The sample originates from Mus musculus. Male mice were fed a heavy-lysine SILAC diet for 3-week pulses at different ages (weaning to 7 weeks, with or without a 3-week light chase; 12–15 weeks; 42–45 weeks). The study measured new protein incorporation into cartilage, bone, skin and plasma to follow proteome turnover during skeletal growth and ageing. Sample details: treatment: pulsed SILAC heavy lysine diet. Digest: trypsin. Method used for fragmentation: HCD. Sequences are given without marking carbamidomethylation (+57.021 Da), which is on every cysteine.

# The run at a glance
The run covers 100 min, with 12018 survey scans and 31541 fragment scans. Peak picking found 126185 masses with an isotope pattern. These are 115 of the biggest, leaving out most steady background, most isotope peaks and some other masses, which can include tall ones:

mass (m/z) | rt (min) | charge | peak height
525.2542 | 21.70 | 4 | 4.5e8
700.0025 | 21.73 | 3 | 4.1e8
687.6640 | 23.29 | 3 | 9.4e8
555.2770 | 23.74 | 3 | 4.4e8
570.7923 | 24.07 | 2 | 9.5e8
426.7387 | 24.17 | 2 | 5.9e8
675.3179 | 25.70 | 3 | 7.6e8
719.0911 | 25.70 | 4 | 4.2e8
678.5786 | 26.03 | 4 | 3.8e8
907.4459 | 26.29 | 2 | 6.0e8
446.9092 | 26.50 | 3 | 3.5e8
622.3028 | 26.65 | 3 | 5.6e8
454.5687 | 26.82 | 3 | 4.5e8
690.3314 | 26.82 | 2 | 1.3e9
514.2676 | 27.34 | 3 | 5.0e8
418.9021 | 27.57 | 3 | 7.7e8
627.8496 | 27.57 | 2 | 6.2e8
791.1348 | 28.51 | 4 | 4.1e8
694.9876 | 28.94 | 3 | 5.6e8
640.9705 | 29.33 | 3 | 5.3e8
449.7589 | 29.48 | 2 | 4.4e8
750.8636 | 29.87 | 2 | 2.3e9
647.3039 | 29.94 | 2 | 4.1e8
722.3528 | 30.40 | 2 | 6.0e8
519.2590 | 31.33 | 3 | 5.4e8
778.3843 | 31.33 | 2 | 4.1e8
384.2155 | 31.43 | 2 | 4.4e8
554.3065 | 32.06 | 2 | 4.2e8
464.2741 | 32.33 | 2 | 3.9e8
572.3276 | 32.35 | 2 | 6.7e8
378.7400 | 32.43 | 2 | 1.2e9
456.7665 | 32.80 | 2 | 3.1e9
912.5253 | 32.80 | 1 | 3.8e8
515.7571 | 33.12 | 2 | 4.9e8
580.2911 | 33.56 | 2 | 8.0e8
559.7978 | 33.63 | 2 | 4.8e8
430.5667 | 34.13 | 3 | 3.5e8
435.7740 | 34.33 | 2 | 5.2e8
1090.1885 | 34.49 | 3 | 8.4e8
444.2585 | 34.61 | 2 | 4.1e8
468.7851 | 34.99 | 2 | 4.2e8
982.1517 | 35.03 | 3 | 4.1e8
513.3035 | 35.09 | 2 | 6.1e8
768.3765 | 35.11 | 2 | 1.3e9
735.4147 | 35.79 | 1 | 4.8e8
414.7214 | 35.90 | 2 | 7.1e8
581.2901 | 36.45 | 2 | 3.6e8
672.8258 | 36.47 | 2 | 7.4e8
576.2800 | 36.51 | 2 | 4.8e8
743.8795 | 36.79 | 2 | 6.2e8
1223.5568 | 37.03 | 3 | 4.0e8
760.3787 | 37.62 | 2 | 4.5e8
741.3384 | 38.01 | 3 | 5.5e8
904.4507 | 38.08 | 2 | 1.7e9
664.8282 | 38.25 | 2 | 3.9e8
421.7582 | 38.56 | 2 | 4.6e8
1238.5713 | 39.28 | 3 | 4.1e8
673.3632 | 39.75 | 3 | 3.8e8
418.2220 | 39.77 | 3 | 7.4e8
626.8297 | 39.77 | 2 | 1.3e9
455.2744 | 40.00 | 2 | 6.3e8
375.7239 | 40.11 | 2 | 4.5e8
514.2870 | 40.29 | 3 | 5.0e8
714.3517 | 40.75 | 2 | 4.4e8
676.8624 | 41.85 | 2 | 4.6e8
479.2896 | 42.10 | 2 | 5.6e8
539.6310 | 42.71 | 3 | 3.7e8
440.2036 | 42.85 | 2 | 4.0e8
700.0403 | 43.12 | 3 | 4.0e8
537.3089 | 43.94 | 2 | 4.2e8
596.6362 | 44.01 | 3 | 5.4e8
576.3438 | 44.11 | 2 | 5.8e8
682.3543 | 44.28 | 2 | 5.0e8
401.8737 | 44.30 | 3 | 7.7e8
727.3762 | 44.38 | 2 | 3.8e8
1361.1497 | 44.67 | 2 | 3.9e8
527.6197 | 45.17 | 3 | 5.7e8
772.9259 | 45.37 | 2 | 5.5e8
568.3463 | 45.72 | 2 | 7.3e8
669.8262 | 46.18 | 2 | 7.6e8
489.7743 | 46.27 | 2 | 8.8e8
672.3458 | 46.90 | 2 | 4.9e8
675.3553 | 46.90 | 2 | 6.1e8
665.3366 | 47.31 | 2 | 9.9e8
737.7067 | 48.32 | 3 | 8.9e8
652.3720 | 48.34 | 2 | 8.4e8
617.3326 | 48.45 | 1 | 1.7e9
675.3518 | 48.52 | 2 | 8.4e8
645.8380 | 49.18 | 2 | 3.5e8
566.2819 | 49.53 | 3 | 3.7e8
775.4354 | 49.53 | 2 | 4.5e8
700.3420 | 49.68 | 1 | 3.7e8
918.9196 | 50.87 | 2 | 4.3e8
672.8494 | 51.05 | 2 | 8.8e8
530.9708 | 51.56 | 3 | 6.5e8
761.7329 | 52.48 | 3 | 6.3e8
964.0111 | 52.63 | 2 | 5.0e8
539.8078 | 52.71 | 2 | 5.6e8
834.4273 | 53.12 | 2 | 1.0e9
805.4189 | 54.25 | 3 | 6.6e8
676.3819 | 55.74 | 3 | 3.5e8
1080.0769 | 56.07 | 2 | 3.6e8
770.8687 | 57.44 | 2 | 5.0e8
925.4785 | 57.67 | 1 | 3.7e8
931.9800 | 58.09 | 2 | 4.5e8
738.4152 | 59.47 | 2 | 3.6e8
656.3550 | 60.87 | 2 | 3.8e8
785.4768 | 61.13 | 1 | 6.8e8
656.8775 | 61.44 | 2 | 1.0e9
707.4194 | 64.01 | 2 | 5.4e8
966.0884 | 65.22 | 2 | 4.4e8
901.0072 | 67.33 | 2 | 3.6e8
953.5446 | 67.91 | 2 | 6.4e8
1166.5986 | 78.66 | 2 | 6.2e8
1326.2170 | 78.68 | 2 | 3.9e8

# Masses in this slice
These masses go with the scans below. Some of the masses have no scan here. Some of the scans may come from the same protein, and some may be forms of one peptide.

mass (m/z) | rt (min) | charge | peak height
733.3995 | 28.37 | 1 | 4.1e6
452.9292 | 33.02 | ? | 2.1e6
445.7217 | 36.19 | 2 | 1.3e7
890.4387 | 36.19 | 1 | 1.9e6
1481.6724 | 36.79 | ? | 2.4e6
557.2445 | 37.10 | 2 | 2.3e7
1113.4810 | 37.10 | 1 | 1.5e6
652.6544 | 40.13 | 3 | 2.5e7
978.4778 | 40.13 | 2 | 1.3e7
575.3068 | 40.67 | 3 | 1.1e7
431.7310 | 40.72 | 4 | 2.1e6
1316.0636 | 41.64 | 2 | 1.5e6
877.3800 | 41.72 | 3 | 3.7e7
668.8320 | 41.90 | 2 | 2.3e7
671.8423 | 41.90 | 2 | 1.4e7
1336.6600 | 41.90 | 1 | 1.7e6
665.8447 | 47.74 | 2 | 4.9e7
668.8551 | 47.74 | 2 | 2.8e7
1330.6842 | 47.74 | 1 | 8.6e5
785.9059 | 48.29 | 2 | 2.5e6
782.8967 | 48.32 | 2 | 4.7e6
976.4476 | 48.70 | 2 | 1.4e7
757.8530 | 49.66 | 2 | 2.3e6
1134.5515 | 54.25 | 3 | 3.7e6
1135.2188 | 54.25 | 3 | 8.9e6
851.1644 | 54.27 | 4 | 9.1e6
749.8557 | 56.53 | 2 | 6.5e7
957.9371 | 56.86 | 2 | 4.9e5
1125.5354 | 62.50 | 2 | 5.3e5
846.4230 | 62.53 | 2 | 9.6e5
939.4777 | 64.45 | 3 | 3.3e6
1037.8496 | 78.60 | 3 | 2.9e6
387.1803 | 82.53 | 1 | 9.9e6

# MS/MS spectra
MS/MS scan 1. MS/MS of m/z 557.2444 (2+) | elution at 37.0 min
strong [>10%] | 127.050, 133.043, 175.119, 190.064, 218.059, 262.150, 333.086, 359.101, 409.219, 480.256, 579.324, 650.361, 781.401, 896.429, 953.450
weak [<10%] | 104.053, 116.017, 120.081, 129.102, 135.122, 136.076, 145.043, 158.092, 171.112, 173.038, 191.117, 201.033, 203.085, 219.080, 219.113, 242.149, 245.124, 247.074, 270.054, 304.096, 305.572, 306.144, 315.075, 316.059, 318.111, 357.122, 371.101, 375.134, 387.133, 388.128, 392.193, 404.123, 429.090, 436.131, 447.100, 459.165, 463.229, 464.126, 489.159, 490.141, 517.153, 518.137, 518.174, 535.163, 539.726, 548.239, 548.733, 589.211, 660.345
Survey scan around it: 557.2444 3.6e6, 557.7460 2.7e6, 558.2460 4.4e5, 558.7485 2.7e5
Best match: CGDMAVAFSR (very strong)
From: Melanotransferrin (Meltf, Q9R0R1)
Ion assignments:
- imm M, 104.053
- imm F, 120.081
- a1, 133.043
- y1-NH3, 158.092
- int(AV), 171.112
- y1, 175.119
- a2, 190.064
- int(AF-CO), 191.117
- int(MA), 203.085
- b2, 218.059
- int(DM-CO), 219.080
- int(AF), 219.113
- int(AVA), 242.149
- y2-NH3, 245.124
- int(DM), 247.074
- y2, 262.150
- int(GDM), 304.096
- int(AFS), 306.144
- b3-H2O, 315.075
- int(DMA), 318.111
- b3, 333.086
- int(GDMA), 375.134
- y3-NH3, 392.193
- y3, 409.219
- a4, 436.131
- y4-NH3, 463.229
- b4, 464.126
- y4, 480.256
- b5-H2O, 517.153
- b5, 535.163
- parent-H2O^2+, 548.239
- parent-NH3^2+, 548.733
- y5, 579.324
- y6, 650.361
- y7, 781.401
- y8, 896.429
- y9, 953.450

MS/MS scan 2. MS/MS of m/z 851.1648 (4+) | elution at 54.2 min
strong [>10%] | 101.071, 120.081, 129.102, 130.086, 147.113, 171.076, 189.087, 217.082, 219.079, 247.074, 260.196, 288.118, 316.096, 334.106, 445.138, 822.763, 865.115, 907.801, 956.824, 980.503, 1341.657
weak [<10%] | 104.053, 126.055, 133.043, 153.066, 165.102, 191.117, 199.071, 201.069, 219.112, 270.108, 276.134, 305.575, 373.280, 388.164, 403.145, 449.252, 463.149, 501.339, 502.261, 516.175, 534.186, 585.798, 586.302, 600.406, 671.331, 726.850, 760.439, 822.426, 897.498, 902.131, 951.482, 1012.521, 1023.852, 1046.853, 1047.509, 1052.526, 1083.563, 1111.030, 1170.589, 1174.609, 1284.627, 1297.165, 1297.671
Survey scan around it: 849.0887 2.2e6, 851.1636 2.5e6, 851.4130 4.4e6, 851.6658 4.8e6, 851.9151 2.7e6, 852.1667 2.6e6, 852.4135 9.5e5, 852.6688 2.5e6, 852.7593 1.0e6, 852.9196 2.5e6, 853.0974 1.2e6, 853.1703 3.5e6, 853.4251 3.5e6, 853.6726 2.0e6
Best match: DMSEAFQGAGIRPSLLCVQGNSADHCVQLIK (very strong)
From: Melanotransferrin (Meltf, Q9R0R1)
Ion assignments:
- imm Q, 101.071
- imm M, 104.053
- imm F, 120.081
- y1-H2O, 129.102
- y1-NH3, 130.086
- imm C(cam), 133.043
- y1, 147.113
- int(SE-CO), 189.087
- int(AF-CO), 191.117
- int(SE-H2O), 199.071
- int(SE), 217.082
- a2, 219.079
- int(AF), 219.112
- b2, 247.074
- y2, 260.196
- int(SEA-H2O), 270.108
- int(FQ), 276.134
- int(SEA), 288.118
- b3-H2O, 316.096
- b3, 334.106
- y3, 373.280
- int(CVQ), 388.164
- b4-H2O, 445.138
- y7^2+, 449.252
- b4, 463.149
- y4, 501.339
- b5-H2O, 516.175
- b5, 534.186
- y10^2+, 585.798
- y10^2+ isotope, 586.302
- y5, 600.406
- y12^2+, 671.331
- y13-NH3^2+, 726.850
- y6, 760.439
- y22^3+, 822.426
- y22^3+ isotope, 822.763
- y24^3+, 865.115
- y7, 897.498
- y25^3+, 907.801
- y26^3+, 956.824
- y27^3+, 980.503
- y8, 1012.521
- y29^3+, 1052.526
- y9, 1083.563
- y10, 1170.589
- y11, 1284.627
- y24^2+, 1297.165
- y24^2+ isotope, 1297.671
- y12, 1341.657

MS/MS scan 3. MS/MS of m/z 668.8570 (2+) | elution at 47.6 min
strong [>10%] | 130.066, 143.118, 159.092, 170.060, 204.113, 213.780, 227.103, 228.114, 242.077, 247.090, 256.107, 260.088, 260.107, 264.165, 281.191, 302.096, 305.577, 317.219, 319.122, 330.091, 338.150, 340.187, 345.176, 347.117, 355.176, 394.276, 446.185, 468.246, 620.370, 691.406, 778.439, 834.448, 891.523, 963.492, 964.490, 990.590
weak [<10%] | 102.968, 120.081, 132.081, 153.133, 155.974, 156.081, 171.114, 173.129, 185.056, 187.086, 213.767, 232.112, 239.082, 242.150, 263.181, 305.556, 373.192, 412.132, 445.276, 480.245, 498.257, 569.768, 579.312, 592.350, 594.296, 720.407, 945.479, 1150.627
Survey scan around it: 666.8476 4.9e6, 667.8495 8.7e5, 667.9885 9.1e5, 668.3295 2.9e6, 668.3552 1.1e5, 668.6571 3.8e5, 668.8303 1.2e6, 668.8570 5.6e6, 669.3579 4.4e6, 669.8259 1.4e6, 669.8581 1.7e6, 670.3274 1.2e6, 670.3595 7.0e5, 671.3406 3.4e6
Best match: WCVLSAPEIQK(+6.02) (very strong)
From: Melanotransferrin (Meltf, Q9R0R1)
Ion assignments:
- y1, 153.133
- imm W, 159.092
- int(PE), 227.103
- int(CV-CO), 232.112
- int(IQ), 242.150
- int(CV), 260.107
- y2-H2O, 263.181
- y2-NH3, 264.165
- y2, 281.191
- a2, 319.122
- int(PEI), 340.187
- b2, 347.117
- int(CVL), 373.192
- y3, 394.276
- b3, 446.185
- int(PEIQ), 468.246
- y5, 620.370
- y6, 691.406
- y7, 778.439
- y8, 891.523
- y9, 990.590
- y10, 1150.627

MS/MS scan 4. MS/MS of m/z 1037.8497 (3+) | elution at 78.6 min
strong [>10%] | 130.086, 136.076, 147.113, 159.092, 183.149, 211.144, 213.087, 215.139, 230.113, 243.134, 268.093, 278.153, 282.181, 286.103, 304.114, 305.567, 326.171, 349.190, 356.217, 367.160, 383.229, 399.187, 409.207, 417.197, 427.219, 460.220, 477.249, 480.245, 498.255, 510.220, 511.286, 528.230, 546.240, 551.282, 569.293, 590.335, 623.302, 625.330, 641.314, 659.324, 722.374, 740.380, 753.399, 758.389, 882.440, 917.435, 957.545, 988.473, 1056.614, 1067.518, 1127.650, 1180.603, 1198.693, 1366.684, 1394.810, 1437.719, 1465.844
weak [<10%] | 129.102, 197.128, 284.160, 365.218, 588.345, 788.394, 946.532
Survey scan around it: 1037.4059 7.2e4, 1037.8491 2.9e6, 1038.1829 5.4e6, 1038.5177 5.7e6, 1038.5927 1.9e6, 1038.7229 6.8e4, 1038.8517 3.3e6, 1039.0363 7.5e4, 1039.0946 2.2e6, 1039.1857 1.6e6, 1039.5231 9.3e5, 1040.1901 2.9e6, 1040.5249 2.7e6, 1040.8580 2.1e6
Best match: DSTLELVPIATQNYEAWLGQEYLQAMK (very strong)
From: Melanotransferrin (Meltf, Q9R0R1)
Ion assignments:
- y1-H2O, 129.102
- y1-NH3, 130.086
- imm Y, 136.076
- y1, 147.113
- imm W, 159.092
- int(PI-CO), 183.149
- int(VP), 197.128
- int(PI), 211.144
- int(TL), 215.139
- int(TQ), 230.113
- int(LE), 243.134
- y2, 278.153
- int(PIA), 282.181
- b3-H2O, 286.103
- b3, 304.114
- y3, 349.190
- int(LEL), 356.217
- int(PIAT), 383.229
- b4-H2O, 399.187
- b4, 417.197
- y4-NH3, 460.220
- y4, 477.249
- int(PIATQ), 511.286
- b5-H2O, 528.230
- b5, 546.240
- y5, 590.335
- int(PIATQN), 625.330
- b6-H2O, 641.314
- b6, 659.324
- b7-H2O, 740.380
- y6, 753.399
- b7, 758.389
- y7, 882.440
- y9, 1067.518
- y10, 1180.603
- y11, 1366.684
- y12, 1437.719

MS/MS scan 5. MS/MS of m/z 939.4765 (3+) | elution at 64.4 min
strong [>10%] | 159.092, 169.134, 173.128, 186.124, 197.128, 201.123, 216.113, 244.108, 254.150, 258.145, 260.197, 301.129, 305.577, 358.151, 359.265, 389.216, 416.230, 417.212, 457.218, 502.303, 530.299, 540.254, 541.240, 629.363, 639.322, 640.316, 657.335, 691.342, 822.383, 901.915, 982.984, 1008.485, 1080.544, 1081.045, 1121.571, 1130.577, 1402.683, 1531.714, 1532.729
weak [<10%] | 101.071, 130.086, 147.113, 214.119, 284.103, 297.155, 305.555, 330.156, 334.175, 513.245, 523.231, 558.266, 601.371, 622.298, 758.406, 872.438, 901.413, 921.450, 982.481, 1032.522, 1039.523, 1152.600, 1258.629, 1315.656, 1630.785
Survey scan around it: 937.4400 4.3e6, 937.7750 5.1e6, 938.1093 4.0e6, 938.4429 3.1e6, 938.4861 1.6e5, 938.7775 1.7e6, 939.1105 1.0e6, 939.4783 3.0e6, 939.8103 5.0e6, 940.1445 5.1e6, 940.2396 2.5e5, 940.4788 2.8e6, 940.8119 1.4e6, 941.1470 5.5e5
Best match: TVGWNVPVGYLVESGHLSVMGCDVLK (very strong)
From: Melanotransferrin (Meltf, Q9R0R1)
Ion assignments:
- y1-NH3, 130.086
- y1, 147.113
- imm W, 159.092
- int(VP-CO), 169.134
- a2, 173.128
- int(NV-CO), 186.124
- int(VP), 197.128
- b2, 201.123
- int(NV), 214.119
- int(GW-CO), 216.113
- int(GW), 244.108
- int(PVG), 254.150
- b3, 258.145
- y2, 260.197
- int(WN), 301.129
- int(GYL), 334.175
- int(GWN), 358.151
- y3, 359.265
- int(PVGY), 417.212
- int(VGWN), 457.218
- int(PVGYL), 530.299
- b5-H2O, 540.254
- b5-NH3, 541.240
- b5, 558.266
- int(PVGYLV), 629.363
- b6-H2O, 639.322
- b6-H2O isotope, 640.316
- b6, 657.335
- y6, 691.342
- y7, 822.383
- y16^2+, 872.438
- y8, 921.450
- y18^2+, 982.481
- y18^2+ isotope, 982.984
- y9, 1008.485
- y20^2+, 1080.544
- y20^2+ isotope, 1081.045
- y10, 1121.571
- y11, 1258.629
- y12, 1315.656
- y13, 1402.683
- y14, 1531.714
- y14 isotope, 1532.729
- y15, 1630.785

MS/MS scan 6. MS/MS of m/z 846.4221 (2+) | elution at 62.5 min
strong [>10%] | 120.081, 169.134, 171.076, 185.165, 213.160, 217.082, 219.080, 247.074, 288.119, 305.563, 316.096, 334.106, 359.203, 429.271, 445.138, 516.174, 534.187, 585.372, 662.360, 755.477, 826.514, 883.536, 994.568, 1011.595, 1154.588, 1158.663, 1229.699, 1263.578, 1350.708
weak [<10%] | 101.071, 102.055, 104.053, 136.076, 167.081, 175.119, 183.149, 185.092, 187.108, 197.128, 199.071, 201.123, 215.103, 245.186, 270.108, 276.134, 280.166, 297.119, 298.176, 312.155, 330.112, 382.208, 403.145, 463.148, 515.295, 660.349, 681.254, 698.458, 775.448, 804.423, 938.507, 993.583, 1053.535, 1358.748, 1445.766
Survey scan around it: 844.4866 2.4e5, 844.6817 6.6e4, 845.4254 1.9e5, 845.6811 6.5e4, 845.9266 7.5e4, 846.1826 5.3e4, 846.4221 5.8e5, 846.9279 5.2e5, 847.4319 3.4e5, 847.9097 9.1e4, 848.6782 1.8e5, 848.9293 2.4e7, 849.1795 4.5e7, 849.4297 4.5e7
Relative to scan 2, the neutral mass is about 1709.80 Da lighter. Shared peaks include scan 2's b2, b3, b4 and b5.
Best match: DMSEAFQGAGIRPSLL (very strong)
From: Melanotransferrin (Meltf, Q9R0R1)
Ion assignments:
- imm Q, 101.071
- imm E, 102.055
- imm M, 104.053
- imm F, 120.081
- int(PS-H2O), 167.081
- int(PS), 185.092
- int(SE-H2O), 199.071
- int(SL), 201.123
- int(SE), 217.082
- a2, 219.080
- y2, 245.186
- b2, 247.074
- int(SEA-H2O), 270.108
- int(FQ), 276.134
- int(PSL-H2O), 280.166
- int(SEA), 288.119
- int(PSL), 298.176
- b3-H2O, 316.096
- b3, 334.106
- y4, 429.271
- b4-H2O, 445.138
- b4, 463.148
- b5-H2O, 516.174
- b5, 534.187
- y5, 585.372
- b6, 681.254
- y6, 698.458
- y7, 755.477
- y8, 826.514
- y9, 883.536
- y10-H2O, 993.583
- y10-NH3, 994.568
- y10, 1011.595
- y11, 1158.663
- y12, 1229.699
- b12, 1263.578
- y13, 1358.748
- y14, 1445.766

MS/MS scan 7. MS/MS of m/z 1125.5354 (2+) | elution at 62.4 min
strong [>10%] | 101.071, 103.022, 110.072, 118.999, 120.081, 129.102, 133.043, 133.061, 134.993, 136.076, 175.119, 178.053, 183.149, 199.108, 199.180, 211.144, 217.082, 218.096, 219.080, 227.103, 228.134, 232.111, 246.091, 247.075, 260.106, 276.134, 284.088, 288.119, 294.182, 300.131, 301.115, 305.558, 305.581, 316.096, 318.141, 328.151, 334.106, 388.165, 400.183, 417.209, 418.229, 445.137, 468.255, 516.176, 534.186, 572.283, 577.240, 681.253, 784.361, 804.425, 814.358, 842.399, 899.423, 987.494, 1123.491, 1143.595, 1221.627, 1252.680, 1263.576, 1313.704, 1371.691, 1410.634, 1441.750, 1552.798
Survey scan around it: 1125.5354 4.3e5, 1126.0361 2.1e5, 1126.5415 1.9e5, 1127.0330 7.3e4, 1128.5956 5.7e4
Against scan 6, this peptide measures about 558.23 Da heavier. The two peak together, so the shorter may have broken off the longer in the ion source. The peaks in common include scan 6's b2, b3, b5, b6 and b12. Shifted by that mass: scan 6's y4 to 987.494 (y9 here), y5 to 1143.595 (y10 here), y7 to 1313.704 (y12 here), y9 to 1441.750 (y14 here).
Best match: DMSEAFQGAGIRPSLLCVQGN (very strong)
From: Melanotransferrin (Meltf, Q9R0R1)
Ion assignments:
- imm Q, 101.071
- imm F, 120.081
- imm C(cam), 133.043
- y1, 133.061
- a2, 219.080
- b2, 247.075
- int(SEA), 288.119
- y3-H2O, 300.131
- y3-NH3, 301.115
- b3-H2O, 316.096
- y3, 318.141
- b3, 334.106
- int(CVQ), 388.165
- y4-NH3, 400.183
- y4, 417.209
- b4-H2O, 445.137
- b5-H2O, 516.176
- b5, 534.186
- y5, 577.240
- b6, 681.253
- y9, 987.494
- y10, 1143.595
- b12, 1263.576
- y12, 1313.704
- y14, 1441.750
- y15-NH3, 1552.798

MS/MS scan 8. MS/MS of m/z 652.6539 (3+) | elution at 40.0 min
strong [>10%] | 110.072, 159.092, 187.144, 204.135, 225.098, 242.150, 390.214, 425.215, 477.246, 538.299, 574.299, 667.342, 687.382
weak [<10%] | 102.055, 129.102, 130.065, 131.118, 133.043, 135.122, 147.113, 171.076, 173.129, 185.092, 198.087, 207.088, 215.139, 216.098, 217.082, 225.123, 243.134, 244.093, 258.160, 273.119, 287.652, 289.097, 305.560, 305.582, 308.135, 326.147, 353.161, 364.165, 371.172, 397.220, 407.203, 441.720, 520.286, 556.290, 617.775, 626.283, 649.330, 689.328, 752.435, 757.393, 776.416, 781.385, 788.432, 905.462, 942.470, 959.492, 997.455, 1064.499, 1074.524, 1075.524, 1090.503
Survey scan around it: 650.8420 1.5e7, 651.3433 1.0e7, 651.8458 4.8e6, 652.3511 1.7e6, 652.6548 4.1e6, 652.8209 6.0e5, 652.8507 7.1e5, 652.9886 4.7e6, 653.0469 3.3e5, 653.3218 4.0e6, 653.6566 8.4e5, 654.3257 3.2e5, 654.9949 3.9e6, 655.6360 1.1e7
Best match: HSTVLENTDGNTLPSWGK (very strong)
From: Melanotransferrin (Meltf, Q9R0R1)
Ion assignments:
- imm E, 102.055
- imm H, 110.072
- y1-H2O, 129.102
- y1, 147.113
- imm W, 159.092
- int(PS), 185.092
- int(TL-CO), 187.144
- int(NT-H2O), 198.087
- y2, 204.135
- b2-H2O, 207.088
- int(TL), 215.139
- int(NT), 216.098
- int(TD), 217.082
- b2, 225.098
- int(LE-H2O), 225.123
- int(LE), 243.134
- int(EN), 244.093
- int(GNT), 273.119
- y5^2+, 287.652
- b3-H2O, 308.135
- b3, 326.147
- int(PSW-H2O), 353.161
- int(PSW), 371.172
- y3, 390.214
- a4, 397.220
- b4-H2O, 407.203
- b4, 425.215
- b8^2+, 441.720
- y4, 477.246
- b5-H2O, 520.286
- b5, 538.299
- y5-H2O, 556.290
- y5, 574.299
- b12-H2O^2+, 626.283
- b6-H2O, 649.330
- b6, 667.342
- y6, 687.382
- b7, 781.385
- y7, 788.432
- y9-NH3, 942.470
- y9, 959.492
- b9, 997.455
- y10, 1074.524
- y10 isotope, 1075.524

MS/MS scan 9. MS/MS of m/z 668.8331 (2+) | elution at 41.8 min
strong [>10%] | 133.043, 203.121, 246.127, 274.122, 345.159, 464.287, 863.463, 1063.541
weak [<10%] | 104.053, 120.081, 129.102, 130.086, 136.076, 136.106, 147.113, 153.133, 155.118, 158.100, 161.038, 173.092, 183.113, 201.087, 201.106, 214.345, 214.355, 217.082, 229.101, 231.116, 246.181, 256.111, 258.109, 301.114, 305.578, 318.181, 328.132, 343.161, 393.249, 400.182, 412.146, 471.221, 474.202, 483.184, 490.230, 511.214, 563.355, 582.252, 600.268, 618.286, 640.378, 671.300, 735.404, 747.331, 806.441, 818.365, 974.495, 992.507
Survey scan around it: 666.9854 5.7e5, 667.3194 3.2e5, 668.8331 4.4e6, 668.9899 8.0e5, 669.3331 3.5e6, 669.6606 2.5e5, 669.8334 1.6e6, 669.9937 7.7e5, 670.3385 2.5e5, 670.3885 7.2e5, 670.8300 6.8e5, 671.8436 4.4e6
Best match: CLAEGAGDVAFVK (very strong)
From: Melanotransferrin (Meltf, Q9R0R1)
Ion assignments:
- imm F, 120.081
- y1-H2O, 129.102
- y1-NH3, 130.086
- a1, 133.043
- y1, 147.113
- int(AE-CO), 173.092
- int(AE), 201.087
- a2, 246.127
- y2, 246.181
- b2-H2O, 256.111
- int(AEG), 258.109
- b2, 274.122
- int(GAGD), 301.114
- int(VAF), 318.181
- int(AGDV), 343.161
- b3, 345.159
- y3, 393.249
- y4, 464.287
- b4, 474.202
- y5, 563.355
- y7, 735.404
- y8, 806.441
- y9, 863.463
- y10-H2O, 974.495
- y10, 992.507
- y11, 1063.541

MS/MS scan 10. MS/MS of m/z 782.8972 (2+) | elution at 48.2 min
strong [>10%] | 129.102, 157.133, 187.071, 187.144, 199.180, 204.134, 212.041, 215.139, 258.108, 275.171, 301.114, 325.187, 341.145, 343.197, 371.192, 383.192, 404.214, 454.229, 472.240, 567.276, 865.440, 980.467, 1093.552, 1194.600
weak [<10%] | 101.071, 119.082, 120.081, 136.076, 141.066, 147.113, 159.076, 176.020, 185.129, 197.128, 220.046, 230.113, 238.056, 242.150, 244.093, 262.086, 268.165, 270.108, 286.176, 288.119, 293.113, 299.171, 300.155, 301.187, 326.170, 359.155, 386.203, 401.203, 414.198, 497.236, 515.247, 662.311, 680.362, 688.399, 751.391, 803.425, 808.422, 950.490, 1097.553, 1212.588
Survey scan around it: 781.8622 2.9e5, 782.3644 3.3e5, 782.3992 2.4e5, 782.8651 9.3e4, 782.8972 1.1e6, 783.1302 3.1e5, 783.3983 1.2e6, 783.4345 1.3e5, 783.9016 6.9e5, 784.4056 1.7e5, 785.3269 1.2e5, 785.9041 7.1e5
Best match: ADAITLDGGAIYEAGK (very strong)
From: Melanotransferrin (Meltf, Q9R0R1)
Ion assignments:
- y1-H2O, 129.102
- imm Y, 136.076
- y1, 147.113
- int(AI-CO), 157.133
- a2, 159.076
- int(AI), 185.129
- b2, 187.071
- int(IT-CO), 187.144
- int(IT-H2O), 197.128
- y2, 204.134
- int(IT), 215.139
- a3, 230.113
- int(GAI), 242.150
- b3, 258.108
- int(AIT-H2O), 268.165
- y3, 275.171
- int(AIT), 286.176
- int(YE), 293.113
- int(GGAI), 299.171
- int(DAI), 300.155
- int(DGGA), 301.114
- a4, 343.197
- b4, 371.192
- y4-H2O, 386.203
- int(DAIT), 401.203
- y4, 404.214
- b5-H2O, 454.229
- b5, 472.240
- y5, 567.276
- y6, 680.362
- y7, 751.391
- y8, 808.422
- y9, 865.440
- y10, 980.467
- y11, 1093.552
- y12, 1194.600

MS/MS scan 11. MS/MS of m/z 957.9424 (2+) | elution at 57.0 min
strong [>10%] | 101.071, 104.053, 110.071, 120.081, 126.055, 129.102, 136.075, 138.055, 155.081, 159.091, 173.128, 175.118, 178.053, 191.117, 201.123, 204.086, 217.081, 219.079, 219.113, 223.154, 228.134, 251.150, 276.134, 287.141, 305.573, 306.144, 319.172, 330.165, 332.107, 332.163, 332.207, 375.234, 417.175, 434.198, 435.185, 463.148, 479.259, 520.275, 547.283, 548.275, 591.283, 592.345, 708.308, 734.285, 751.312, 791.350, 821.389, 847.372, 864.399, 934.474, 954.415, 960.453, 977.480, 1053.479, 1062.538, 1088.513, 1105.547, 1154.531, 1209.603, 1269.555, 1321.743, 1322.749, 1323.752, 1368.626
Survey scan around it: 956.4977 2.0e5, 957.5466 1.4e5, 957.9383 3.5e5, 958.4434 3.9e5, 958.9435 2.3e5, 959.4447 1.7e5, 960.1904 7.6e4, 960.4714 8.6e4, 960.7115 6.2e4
Best match: SLMSEDFQLLCR(+0.98)DGSR (strong)
From: Melanotransferrin (Meltf, Q9R0R1)
Ion assignments:
- imm Q, 101.071
- imm M, 104.053
- imm F, 120.081
- a2, 173.128
- y1, 175.118
- b2, 201.123
- y3, 319.172
- int(SED), 332.107
- b3, 332.163
- y4-NH3, 417.175
- y4, 434.198
- int(MSED), 463.148
- y5, 591.283
- y6-NH3, 734.285
- y6, 751.312
- y7-NH3, 847.372
- y7, 864.399
- y8-NH3, 960.453
- y8, 977.480
- y9-NH3, 1088.513
- y9, 1105.547

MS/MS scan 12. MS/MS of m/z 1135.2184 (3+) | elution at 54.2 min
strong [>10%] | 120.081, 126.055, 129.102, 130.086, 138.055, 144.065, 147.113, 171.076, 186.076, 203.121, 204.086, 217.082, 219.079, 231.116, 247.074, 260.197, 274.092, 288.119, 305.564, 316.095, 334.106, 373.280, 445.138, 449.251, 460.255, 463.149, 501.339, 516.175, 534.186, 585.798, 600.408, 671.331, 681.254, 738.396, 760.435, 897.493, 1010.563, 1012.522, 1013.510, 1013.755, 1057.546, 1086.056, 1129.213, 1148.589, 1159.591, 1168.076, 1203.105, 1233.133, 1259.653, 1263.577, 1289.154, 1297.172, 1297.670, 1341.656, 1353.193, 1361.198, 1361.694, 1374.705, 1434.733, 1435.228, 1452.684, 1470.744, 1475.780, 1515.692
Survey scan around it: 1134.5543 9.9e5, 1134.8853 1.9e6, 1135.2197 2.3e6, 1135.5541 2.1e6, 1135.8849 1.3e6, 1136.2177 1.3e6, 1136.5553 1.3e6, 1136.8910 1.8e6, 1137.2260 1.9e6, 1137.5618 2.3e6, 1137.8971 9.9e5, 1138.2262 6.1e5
Best match: DMSEAFQGAGIRPSLLCVQGNSADHCVQLIK via the M+2 peak (moderate); DMSEAFQ(+0.98)GAGIRPSLLCVQGNSADHCVQLIK via the M+1 peak (very weak); DMSEAFQGAGIRPSLLCVQ(+0.98)GNSADHCVQLIK via the M+1 peak (very weak)
The extra dalton could be deamidation or an isotope peak.
From: Melanotransferrin (Meltf, Q9R0R1)
Ion assignments, taking the likeliest candidate:
- imm F, 120.081
- y1-H2O, 129.102
- y1-NH3, 130.086
- y1, 147.113
- int(SE), 217.082
- a2, 219.079
- b2, 247.074
- y2, 260.197
- int(SEA), 288.119
- b3-H2O, 316.095
- b3, 334.106
- y3, 373.280
- b4-H2O, 445.138
- y7^2+, 449.251
- b4, 463.149
- y4, 501.339
- b5-H2O, 516.175
- b5, 534.186
- y10^2+, 585.798
- y5, 600.408
- y12^2+, 671.331
- b6, 681.254
- y6, 760.435
- y7, 897.493
- y8, 1012.522
- y8 isotope, 1013.510
- y22^2+, 1233.133
- y23-H2O^2+, 1259.653
- b12, 1263.577
- y24^2+, 1297.172
- y24^2+ isotope, 1297.670
- y12, 1341.656
- y25^2+, 1361.198
- y25^2+ isotope, 1361.694
- y26^2+, 1434.733
- y26^2+ isotope, 1435.228
- y13-NH3, 1452.684

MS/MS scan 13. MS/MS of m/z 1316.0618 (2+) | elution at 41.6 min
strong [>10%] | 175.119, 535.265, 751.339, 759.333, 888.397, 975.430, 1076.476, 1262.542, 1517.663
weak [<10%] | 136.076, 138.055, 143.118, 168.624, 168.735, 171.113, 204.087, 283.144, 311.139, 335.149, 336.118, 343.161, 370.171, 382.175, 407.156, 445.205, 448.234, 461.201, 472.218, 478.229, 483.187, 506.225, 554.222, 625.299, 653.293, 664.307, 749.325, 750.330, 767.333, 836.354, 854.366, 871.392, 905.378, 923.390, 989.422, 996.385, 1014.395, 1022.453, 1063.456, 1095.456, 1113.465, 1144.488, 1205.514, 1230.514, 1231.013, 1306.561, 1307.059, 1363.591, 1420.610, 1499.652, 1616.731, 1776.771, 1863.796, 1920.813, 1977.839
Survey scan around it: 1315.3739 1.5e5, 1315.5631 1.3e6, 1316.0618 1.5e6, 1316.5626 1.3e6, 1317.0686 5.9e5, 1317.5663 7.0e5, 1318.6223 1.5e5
Best match: AVGDYFGGSCVPGTGETSHSESLCR via the M+1 peak (very strong)
From: Melanotransferrin (Meltf, Q9R0R1)
Ion assignments:
- imm Y, 136.076
- a2, 143.118
- b2, 171.113
- y1, 175.119
- int(YF-CO), 283.144
- int(YF), 311.139
- y2, 335.149
- int(GDY), 336.118
- b4, 343.161
- y3, 448.234
- a5, 478.229
- int(GDYF), 483.187
- b5, 506.225
- y4, 535.265
- a6, 625.299
- b6, 653.293
- y5, 664.307
- b8-H2O, 749.325
- y14-H2O^2+, 750.330
- y6, 751.339
- y14^2+, 759.333
- b8, 767.333
- b9-H2O, 836.354
- b9, 854.366
- y7, 888.397
- y17-H2O^2+, 923.390
- y8, 975.430
- y19^2+, 989.422
- b10-H2O, 996.385
- b10, 1014.395
- y9, 1076.476
- b11-H2O, 1095.456
- b11, 1113.465
- y21^2+, 1144.488
- y10, 1205.514
- y23^2+, 1230.514
- y23^2+ isotope, 1231.013
- y11, 1262.542
- parent-H2O^2+, 1306.561
- parent-NH3^2+, 1307.059
- y12, 1363.591
- y13, 1420.610
- y14-H2O, 1499.652
- y14, 1517.663
- y15, 1616.731
- y16, 1776.771
- y17, 1863.796
- y18, 1920.813
- y19, 1977.839

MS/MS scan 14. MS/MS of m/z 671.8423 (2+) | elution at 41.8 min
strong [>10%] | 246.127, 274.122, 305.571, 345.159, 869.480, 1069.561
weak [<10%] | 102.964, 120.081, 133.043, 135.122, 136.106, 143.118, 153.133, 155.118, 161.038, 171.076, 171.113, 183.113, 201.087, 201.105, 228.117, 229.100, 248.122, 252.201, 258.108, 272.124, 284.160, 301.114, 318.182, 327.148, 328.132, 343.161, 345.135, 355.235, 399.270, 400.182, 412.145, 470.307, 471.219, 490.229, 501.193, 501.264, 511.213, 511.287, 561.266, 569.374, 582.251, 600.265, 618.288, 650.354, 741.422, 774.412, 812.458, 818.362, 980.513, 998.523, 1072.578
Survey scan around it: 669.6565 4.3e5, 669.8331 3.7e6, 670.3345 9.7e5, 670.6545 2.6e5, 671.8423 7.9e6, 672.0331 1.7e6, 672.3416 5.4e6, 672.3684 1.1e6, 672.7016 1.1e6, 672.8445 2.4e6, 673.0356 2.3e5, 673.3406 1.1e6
Compared with scan 9, this peptide measures about 6.02 Da heavier. Recurring here: scan 9's b2 and b3. Shifted by that mass: that scan's y1 to 153.133, y2 to 252.201, y3 to 399.270, y4 to 470.307, y5 to 569.374.
Best match: CLAEGAGDVAFVK(+6.02) (very strong)
From: Melanotransferrin (Meltf, Q9R0R1)
Ion assignments:
- imm F, 120.081
- a1, 133.043
- y1-H2O, 135.122
- y1-NH3, 136.106
- int(VA-CO), 143.118
- y1, 153.133
- int(VA), 171.113
- int(AE), 201.087
- a2, 246.127
- y2, 252.201
- int(AEG), 258.108
- int(GDV), 272.124
- b2, 274.122
- int(GAGD), 301.114
- int(VAF), 318.182
- b3-H2O, 327.148
- int(AGDV), 343.161
- b3, 345.159
- y3, 399.270
- y4, 470.307
- y5, 569.374
- y7, 741.422
- y8, 812.458
- y9, 869.480
- y10-H2O, 980.513
- y10, 998.523
- y11, 1069.561

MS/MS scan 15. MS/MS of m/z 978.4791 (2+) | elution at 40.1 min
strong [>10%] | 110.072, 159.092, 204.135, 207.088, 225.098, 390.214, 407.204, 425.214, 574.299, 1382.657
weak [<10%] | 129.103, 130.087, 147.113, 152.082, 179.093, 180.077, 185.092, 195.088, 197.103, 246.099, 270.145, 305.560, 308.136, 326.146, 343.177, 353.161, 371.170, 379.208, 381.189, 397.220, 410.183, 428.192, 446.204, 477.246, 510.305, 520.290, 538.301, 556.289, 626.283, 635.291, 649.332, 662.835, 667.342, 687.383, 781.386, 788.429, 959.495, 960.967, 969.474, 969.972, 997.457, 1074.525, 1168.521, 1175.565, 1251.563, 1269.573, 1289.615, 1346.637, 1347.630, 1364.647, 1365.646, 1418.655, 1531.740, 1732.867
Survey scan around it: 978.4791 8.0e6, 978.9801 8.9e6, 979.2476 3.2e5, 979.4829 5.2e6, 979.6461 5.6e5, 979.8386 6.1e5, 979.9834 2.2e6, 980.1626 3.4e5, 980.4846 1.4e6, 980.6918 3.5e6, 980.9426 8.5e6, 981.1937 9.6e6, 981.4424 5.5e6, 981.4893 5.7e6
The same neutral mass as scan 8, at another charge and at about the same time. Recurring here: that scan's y2, y3, y4, y5, y6, y7, y9 and y10.
Best match: HSTVLENTDGNTLPSWGK (very strong)
From: Melanotransferrin (Meltf, Q9R0R1)
Ion assignments:
- imm H, 110.072
- y1-H2O, 129.103
- y1-NH3, 130.087
- y1, 147.113
- imm W, 159.092
- int(PS), 185.092
- a2, 197.103
- y2, 204.135
- b2-H2O, 207.088
- b2, 225.098
- b3-H2O, 308.136
- b3, 326.146
- int(PSW-H2O), 353.161
- int(PSW), 371.170
- y3, 390.214
- a4, 397.220
- b4-H2O, 407.204
- b4, 425.214
- int(PSWG), 428.192
- y4, 477.246
- a5, 510.305
- b5-H2O, 520.290
- b5, 538.301
- y5-H2O, 556.289
- y5, 574.299
- b12-H2O^2+, 626.283
- b12^2+, 635.291
- b6-H2O, 649.332
- b6, 667.342
- y6, 687.383
- b7, 781.386
- y7, 788.429
- y9, 959.495
- parent-H2O^2+, 969.474
- parent-NH3^2+, 969.972
- b9, 997.457
- y10, 1074.525
- b11, 1168.521
- y11, 1175.565
- b12-H2O, 1251.563
- b12, 1269.573
- y12, 1289.615
- b13-H2O, 1364.647
- b13-H2O isotope, 1365.646
- b13, 1382.657
- y13, 1418.655
- y14, 1531.740

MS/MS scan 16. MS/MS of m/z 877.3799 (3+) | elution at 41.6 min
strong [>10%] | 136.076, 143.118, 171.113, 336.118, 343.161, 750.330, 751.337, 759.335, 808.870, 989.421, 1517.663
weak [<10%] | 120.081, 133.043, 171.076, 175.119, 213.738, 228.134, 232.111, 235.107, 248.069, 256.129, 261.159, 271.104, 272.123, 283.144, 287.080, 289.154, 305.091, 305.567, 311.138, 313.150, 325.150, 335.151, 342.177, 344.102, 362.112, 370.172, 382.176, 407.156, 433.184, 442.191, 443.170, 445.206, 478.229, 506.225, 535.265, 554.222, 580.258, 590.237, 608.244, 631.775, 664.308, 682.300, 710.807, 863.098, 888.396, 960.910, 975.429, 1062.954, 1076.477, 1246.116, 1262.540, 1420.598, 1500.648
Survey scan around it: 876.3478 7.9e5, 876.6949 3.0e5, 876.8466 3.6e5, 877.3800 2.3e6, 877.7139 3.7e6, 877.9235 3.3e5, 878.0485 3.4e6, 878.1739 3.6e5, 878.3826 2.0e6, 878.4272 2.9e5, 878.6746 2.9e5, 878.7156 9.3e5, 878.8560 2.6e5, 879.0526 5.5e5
Best match: AVGDYFGGSCVPGTGETSHSESLCR (very strong)
From: Melanotransferrin (Meltf, Q9R0R1)
Ion assignments:
- imm F, 120.081
- imm C(cam), 133.043
- imm Y, 136.076
- a2, 143.118
- b2, 171.113
- y1, 175.119
- b3, 228.134
- int(SC), 248.069
- int(PGT), 256.129
- int(VGD), 272.123
- int(YF-CO), 283.144
- int(GSC-H2O), 287.080
- int(GSC), 305.091
- int(YF), 311.138
- int(PGTG), 313.150
- b4-H2O, 325.150
- y2, 335.151
- int(GDY), 336.118
- b4, 343.161
- int(GGSC), 362.112
- int(PGTGE), 442.191
- a5, 478.229
- b5, 506.225
- y4, 535.265
- y11^2+, 631.775
- y5, 664.308
- y12^2+, 682.300
- y13^2+, 710.807
- y14-H2O^2+, 750.330
- y6, 751.337
- y14^2+, 759.335
- y15^2+, 808.870
- y7, 888.396
- y18^2+, 960.910
- y8, 975.429
- y19^2+, 989.421
- y20^2+, 1062.954
- y9, 1076.477
- y11, 1262.540
- y13, 1420.598
- y14-NH3, 1500.648
- y14, 1517.663

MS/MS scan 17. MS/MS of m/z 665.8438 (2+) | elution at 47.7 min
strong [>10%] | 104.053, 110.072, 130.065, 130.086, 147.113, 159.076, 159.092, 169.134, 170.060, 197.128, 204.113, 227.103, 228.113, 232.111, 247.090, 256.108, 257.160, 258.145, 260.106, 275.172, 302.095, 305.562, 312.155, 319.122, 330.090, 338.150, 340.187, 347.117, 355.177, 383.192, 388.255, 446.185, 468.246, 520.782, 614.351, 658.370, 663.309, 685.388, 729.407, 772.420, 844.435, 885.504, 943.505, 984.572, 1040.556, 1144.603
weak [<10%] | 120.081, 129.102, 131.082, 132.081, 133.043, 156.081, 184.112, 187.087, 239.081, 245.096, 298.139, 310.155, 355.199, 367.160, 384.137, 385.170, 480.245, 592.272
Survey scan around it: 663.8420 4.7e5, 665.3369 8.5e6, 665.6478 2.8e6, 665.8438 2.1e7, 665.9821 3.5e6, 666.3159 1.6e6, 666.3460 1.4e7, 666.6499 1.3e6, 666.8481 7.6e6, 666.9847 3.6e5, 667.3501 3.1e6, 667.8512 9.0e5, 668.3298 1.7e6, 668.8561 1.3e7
Relative to scan 3, this peptide measures about 6.03 Da lighter. Shared peaks include scan 3's b2 and b3. Moved by the same mass: that scan's y2 to 275.172, y3 to 388.255, y5 to 614.351, y6 to 685.388, y7 to 772.420.
Best match: WCVLSAPEIQK (very strong)
From: Melanotransferrin (Meltf, Q9R0R1)
Ion assignments:
- y1-H2O, 129.102
- y1-NH3, 130.086
- imm C(cam), 133.043
- y1, 147.113
- imm W, 159.092
- int(PE), 227.103
- int(CV-CO), 232.111
- y2-H2O, 257.160
- y2-NH3, 258.145
- int(CV), 260.106
- y2, 275.172
- int(APE), 298.139
- a2, 319.122
- int(PEI), 340.187
- b2, 347.117
- int(SAPE), 385.170
- y3, 388.255
- b3, 446.185
- int(PEIQ), 468.246
- y5, 614.351
- y6, 685.388
- y7, 772.420
- y8, 885.504
- y9, 984.572
- y10, 1144.603
Probable second peptide in the scan: SAMPVDAPLCLR/2 at m/z 665.34, with b2 159.076, y5 658.370, y6 729.407, y7 844.435, y8 943.505, y9 1040.556

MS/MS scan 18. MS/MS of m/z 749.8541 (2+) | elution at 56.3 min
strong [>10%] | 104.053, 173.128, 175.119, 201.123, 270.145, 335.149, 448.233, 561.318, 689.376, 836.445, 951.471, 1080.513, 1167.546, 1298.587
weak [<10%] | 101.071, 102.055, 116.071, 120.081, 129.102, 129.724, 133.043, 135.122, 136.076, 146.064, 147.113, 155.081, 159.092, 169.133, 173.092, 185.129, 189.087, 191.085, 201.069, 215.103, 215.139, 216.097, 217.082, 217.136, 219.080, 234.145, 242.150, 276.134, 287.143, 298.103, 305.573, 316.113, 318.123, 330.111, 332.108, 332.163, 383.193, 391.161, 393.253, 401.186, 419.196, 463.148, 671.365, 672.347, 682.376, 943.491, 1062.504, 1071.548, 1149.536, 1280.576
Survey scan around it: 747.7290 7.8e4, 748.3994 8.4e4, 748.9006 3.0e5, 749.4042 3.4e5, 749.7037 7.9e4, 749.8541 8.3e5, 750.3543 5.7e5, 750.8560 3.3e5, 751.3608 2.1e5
Against scan 11, the neutral mass is about 416.18 Da lighter. The peaks in common include scan 11's b2, b3 and y1. Moved by the same mass: that scan's y7 to 448.233 (y3 here), y8 to 561.318 (y4 here), y9 to 689.376 (y5 here).
Best match: SLMSEDFQLLCR (very strong)
From: Melanotransferrin (Meltf, Q9R0R1)
Ion assignments:
- imm Q, 101.071
- imm E, 102.055
- imm M, 104.053
- imm F, 120.081
- imm C(cam), 133.043
- a2, 173.128
- y1, 175.119
- int(SE-CO), 189.087
- int(MS-CO), 191.085
- int(MS-H2O), 201.069
- b2, 201.123
- int(SE), 217.082
- int(MS), 219.080
- int(QL), 242.150
- int(FQ), 276.134
- y2-NH3, 318.123
- int(SED), 332.108
- b3, 332.163
- y2, 335.149
- int(DFQ), 391.161
- b4-H2O, 401.186
- b4, 419.196
- y3, 448.233
- int(MSED), 463.148
- y4, 561.318
- y5-NH3, 672.347
- y5, 689.376
- y6, 836.445
- y7, 951.471
- y8-H2O, 1062.504
- y8, 1080.513
- y9-H2O, 1149.536
- y9, 1167.546
- y10-H2O, 1280.576
- y10, 1298.587

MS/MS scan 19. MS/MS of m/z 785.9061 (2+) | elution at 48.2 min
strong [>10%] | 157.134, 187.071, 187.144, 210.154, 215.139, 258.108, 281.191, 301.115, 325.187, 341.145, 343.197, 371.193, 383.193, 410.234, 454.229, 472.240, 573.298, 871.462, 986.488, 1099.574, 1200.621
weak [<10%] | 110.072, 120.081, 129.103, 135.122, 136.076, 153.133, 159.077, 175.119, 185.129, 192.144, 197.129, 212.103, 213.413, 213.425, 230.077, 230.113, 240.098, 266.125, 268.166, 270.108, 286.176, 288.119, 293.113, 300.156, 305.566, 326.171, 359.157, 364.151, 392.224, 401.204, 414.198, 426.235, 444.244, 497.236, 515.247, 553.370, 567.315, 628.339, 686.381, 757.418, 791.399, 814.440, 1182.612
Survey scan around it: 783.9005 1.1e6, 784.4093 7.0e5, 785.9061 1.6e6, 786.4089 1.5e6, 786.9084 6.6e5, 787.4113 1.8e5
Relative to scan 10, this peptide measures about 6.02 Da heavier. Recurring here: that scan's b2, b3, b4 and b5. Shifted by that mass: that scan's y1 to 153.133, y2 to 210.154, y3 to 281.191, y4 to 410.234, y5 to 573.298.
Best match: ADAITLDGGAIYEAGK(+6.02) (very strong)
From: Melanotransferrin (Meltf, Q9R0R1)
Ion assignments:
- y1-H2O, 135.122
- imm Y, 136.076
- y1, 153.133
- int(AI-CO), 157.134
- a2, 159.077
- int(AI), 185.129
- b2, 187.071
- int(IT-CO), 187.144
- y2-H2O, 192.144
- int(IT-H2O), 197.129
- y2, 210.154
- int(IT), 215.139
- int(DGG), 230.077
- a3, 230.113
- b3-H2O, 240.098
- b3, 258.108
- int(AIT-H2O), 268.166
- y3, 281.191
- int(AIT), 286.176
- int(YE), 293.113
- int(DAI), 300.156
- int(DGGA), 301.115
- a4, 343.197
- int(YEA), 364.151
- b4, 371.193
- y4-H2O, 392.224
- int(DAIT), 401.204
- y4, 410.234
- a5, 444.244
- b5-H2O, 454.229
- b5, 472.240
- b6-H2O, 567.315
- y5, 573.298
- y6, 686.381
- y7, 757.418
- y8, 814.440
- y9, 871.462
- y10, 986.488
- y11, 1099.574
- y12-H2O, 1182.612
- y12, 1200.621

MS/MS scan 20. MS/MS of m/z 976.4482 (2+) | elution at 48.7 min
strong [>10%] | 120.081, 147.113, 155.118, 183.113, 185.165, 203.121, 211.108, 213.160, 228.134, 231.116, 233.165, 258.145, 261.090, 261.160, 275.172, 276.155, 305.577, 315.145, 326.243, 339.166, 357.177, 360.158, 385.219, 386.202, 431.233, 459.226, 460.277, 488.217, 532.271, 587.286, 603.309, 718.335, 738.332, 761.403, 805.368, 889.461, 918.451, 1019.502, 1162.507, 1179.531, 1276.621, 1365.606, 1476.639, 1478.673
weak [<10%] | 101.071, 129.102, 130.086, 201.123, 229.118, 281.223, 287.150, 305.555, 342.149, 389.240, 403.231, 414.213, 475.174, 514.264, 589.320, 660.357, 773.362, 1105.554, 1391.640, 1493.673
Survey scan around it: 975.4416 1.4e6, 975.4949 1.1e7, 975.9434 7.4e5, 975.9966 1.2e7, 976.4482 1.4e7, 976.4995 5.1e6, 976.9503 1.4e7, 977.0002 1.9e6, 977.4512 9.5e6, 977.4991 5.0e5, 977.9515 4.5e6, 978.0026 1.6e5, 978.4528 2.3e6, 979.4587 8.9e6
Best match: VMEVQWCTISDAEQQK (very strong)
From: Melanotransferrin (Meltf, Q9R0R1)
Ion assignments:
- imm Q, 101.071
- y1-H2O, 129.102
- y1-NH3, 130.086
- y1, 147.113
- int(IS-H2O), 183.113
- int(IS), 201.123
- a2, 203.121
- int(EV-H2O), 211.108
- int(VQ), 228.134
- int(EV), 229.118
- b2, 231.116
- y2-NH3, 258.145
- int(ME), 261.090
- y2, 275.172
- int(QW-CO), 287.150
- int(QW), 315.145
- int(EVQ-H2O), 339.166
- b3-H2O, 342.149
- int(EVQ), 357.177
- b3, 360.158
- y3-H2O, 385.219
- y3-NH3, 386.202
- y3, 403.231
- int(VQW), 414.213
- a4, 431.233
- b4, 459.226
- int(QWC), 475.174
- int(MEVQ), 488.217
- y4-H2O, 514.264
- y4, 532.271
- b5, 587.286
- y5, 603.309
- y6, 718.335
- y12-H2O^2+, 738.332
- b6, 773.362
- y7, 805.368
- y8, 918.451
- y9, 1019.502
- y10-NH3, 1162.507
- y10, 1179.531
- y11, 1365.606
- y12-NH3, 1476.639
- y12, 1493.673

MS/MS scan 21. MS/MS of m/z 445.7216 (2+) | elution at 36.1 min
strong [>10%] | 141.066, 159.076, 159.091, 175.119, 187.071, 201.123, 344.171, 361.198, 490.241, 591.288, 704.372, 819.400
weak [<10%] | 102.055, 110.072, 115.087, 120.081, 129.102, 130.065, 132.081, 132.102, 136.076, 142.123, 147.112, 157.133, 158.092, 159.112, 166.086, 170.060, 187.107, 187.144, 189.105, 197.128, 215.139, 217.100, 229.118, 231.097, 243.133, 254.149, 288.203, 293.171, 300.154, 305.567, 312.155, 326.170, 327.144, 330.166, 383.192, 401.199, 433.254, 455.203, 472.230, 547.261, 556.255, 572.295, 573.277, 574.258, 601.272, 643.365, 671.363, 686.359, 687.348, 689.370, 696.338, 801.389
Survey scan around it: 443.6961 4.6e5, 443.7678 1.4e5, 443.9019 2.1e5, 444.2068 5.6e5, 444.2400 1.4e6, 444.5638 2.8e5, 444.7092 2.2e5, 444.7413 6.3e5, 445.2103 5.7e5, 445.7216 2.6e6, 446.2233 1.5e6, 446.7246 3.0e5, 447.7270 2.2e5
Best match: ADITEWR (very strong)
From: Melanotransferrin (Meltf, Q9R0R1)
Ion assignments:
- imm E, 102.055
- y1-NH3, 158.092
- a2, 159.076
- imm W, 159.091
- y1, 175.119
- b2, 187.071
- int(IT-CO), 187.144
- int(IT-H2O), 197.128
- int(DI-CO), 201.123
- int(IT), 215.139
- int(DI), 229.118
- int(TE), 231.097
- b3, 300.154
- int(DIT-H2O), 312.155
- int(DIT), 330.166
- y2-NH3, 344.171
- y2, 361.198
- b4-H2O, 383.192
- b4, 401.199
- y3-H2O, 472.230
- y3, 490.241
- y4-H2O, 573.277
- y4-NH3, 574.258
- y4, 591.288
- y5-H2O, 686.359
- y5-NH3, 687.348
- y5, 704.372
- y6-H2O, 801.389
- y6, 819.400

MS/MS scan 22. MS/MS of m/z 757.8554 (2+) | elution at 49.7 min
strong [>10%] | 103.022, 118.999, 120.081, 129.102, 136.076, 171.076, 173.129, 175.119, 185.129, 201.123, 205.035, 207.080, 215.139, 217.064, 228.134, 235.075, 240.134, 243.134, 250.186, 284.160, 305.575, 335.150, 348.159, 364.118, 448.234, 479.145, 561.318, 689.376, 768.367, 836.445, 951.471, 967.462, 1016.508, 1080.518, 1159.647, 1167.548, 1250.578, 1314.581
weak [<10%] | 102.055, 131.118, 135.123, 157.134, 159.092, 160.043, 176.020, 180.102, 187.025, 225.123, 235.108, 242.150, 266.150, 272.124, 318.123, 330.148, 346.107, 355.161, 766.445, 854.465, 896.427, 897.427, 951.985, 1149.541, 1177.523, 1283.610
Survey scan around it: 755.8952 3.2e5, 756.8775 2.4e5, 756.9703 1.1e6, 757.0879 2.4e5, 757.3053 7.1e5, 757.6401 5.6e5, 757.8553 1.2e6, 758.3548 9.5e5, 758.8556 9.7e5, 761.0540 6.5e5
Against scan 18, the neutral mass is about 16.00 Da heavier. Shared peaks include that scan's y2, y3, y4, y5, y6, y7, y8 and y9. Moved by the same mass: that scan's b3 to 348.159, y10 to 1314.581.
Best match: SLM(+15.99)SEDFQLLCR (very strong)
From: Melanotransferrin (Meltf, Q9R0R1)
Ion assignments:
- imm E, 102.055
- imm F, 120.081
- a2, 173.129
- y1, 175.119
- b2, 201.123
- int(M(+15.99)S-CO), 207.080
- int(M(+15.99)S-H2O), 217.064
- int(M(+15.99)S), 235.075
- int(QL), 242.150
- b3-CH4SO, 284.160
- y2-NH3, 318.123
- b3-H2O, 330.148
- y2, 335.150
- int(M(+15.99)SE-H2O), 346.107
- b3, 348.159
- int(M(+15.99)SE), 364.118
- y3, 448.234
- int(M(+15.99)SED), 479.145
- y4, 561.318
- y5, 689.376
- y6, 836.445
- y7, 951.471
- y8, 1080.518
- y9-H2O, 1149.541
- y9, 1167.548
- y10-CH4SO, 1250.578
- y10, 1314.581

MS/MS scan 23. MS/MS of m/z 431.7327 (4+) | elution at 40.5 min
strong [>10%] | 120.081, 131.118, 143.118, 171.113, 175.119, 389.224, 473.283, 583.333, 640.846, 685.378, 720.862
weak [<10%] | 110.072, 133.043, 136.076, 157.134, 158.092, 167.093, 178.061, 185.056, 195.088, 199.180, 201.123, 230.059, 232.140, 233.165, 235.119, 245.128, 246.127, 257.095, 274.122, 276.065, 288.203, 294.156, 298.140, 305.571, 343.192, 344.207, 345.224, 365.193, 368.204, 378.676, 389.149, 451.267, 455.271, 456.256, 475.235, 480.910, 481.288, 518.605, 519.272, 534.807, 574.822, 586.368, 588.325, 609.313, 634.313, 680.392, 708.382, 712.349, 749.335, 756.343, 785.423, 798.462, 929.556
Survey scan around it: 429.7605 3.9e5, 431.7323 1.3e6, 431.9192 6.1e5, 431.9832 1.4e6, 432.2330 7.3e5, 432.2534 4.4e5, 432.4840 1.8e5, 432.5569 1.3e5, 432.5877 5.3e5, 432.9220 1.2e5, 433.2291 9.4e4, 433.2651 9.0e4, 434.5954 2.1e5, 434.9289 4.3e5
Best match: GLLCDPNRLPHYLR (very strong)
From: Melanotransferrin (Meltf, Q9R0R1)
Ion assignments:
- imm H, 110.072
- imm C(cam), 133.043
- imm Y, 136.076
- a2, 143.118
- y1-NH3, 158.092
- b2, 171.113
- y1, 175.119
- int(PH), 235.119
- int(LC-CO), 246.127
- int(LC), 274.122
- int(CD), 276.065
- y2, 288.203
- y5^2+, 343.192
- int(PNR), 368.204
- int(LCD), 389.149
- y9^3+, 389.224
- y3, 451.267
- y11^3+, 480.910
- int(PNRL), 481.288
- y12^3+, 518.605
- y8^2+, 534.807
- y9-NH3^2+, 574.822
- y9^2+, 583.333
- y4, 588.325
- y10^2+, 640.846
- y5, 685.378
- y11-NH3^2+, 712.349
- y11^2+, 720.862
- y6, 798.462

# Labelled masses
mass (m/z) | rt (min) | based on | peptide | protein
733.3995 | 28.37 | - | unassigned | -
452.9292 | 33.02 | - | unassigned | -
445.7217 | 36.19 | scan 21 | ADITEWR | Meltf
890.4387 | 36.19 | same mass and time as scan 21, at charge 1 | ADITEWR | Meltf
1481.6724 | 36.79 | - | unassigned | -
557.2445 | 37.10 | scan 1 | CGDMAVAFSR | Meltf
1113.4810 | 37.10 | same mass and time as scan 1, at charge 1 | CGDMAVAFSR | Meltf
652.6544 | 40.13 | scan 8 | HSTVLENTDGNTLPSWGK | Meltf
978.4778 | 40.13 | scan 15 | HSTVLENTDGNTLPSWGK | Meltf
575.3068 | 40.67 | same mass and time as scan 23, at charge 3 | GLLCDPNRLPHYLR | Meltf
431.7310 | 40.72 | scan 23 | GLLCDPNRLPHYLR | Meltf
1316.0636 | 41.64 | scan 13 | AVGDYFGGSCVPGTGETSHSESLCR via the M+1 peak | Meltf
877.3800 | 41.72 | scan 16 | AVGDYFGGSCVPGTGETSHSESLCR | Meltf
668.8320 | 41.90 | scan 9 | CLAEGAGDVAFVK | Meltf
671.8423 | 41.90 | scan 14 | CLAEGAGDVAFVK(+6.02) | Meltf
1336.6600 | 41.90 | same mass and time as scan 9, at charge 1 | CLAEGAGDVAFVK | Meltf
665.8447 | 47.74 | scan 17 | WCVLSAPEIQK | Meltf
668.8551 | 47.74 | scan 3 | WCVLSAPEIQK(+6.02) | Meltf
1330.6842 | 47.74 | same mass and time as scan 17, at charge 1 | WCVLSAPEIQK | Meltf
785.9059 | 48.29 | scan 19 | ADAITLDGGAIYEAGK(+6.02) | Meltf
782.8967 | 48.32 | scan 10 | ADAITLDGGAIYEAGK | Meltf
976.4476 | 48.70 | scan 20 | VMEVQWCTISDAEQQK | Meltf
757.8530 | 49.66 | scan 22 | SLM(+15.99)SEDFQLLCR | Meltf
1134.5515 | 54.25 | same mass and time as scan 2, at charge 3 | DMSEAFQGAGIRPSLLCVQGNSADHCVQLIK | Meltf
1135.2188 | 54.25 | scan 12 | DMSEAFQGAGIRPSLLCVQGNSADHCVQLIK via the M+2 peak (uncertain) | Meltf
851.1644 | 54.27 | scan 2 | DMSEAFQGAGIRPSLLCVQGNSADHCVQLIK | Meltf
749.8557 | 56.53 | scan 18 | SLMSEDFQLLCR | Meltf
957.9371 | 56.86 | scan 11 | SLMSEDFQLLCR(+0.98)DGSR | Meltf
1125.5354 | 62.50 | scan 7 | DMSEAFQGAGIRPSLLCVQGN | Meltf
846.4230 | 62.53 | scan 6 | DMSEAFQGAGIRPSLL | Meltf
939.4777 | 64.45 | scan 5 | TVGWNVPVGYLVESGHLSVMGCDVLK | Meltf
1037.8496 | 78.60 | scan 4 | DSTLELVPIATQNYEAWLGQEYLQAMK | Meltf
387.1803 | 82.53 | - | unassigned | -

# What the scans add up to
- Scans 1, 2, 3, 4, 5, 6, 7, 8, 9, 10, 11, 12, 13, 14, 15, 16, 17, 18, 19, 20, 21, 22 and 23: 16 peptides of Melanotransferrin (Meltf, Q9R0R1). These scans cover residues 20-35, 38-68, 72-87, 137-187, 216-269 and 327-388 of its 738 residues.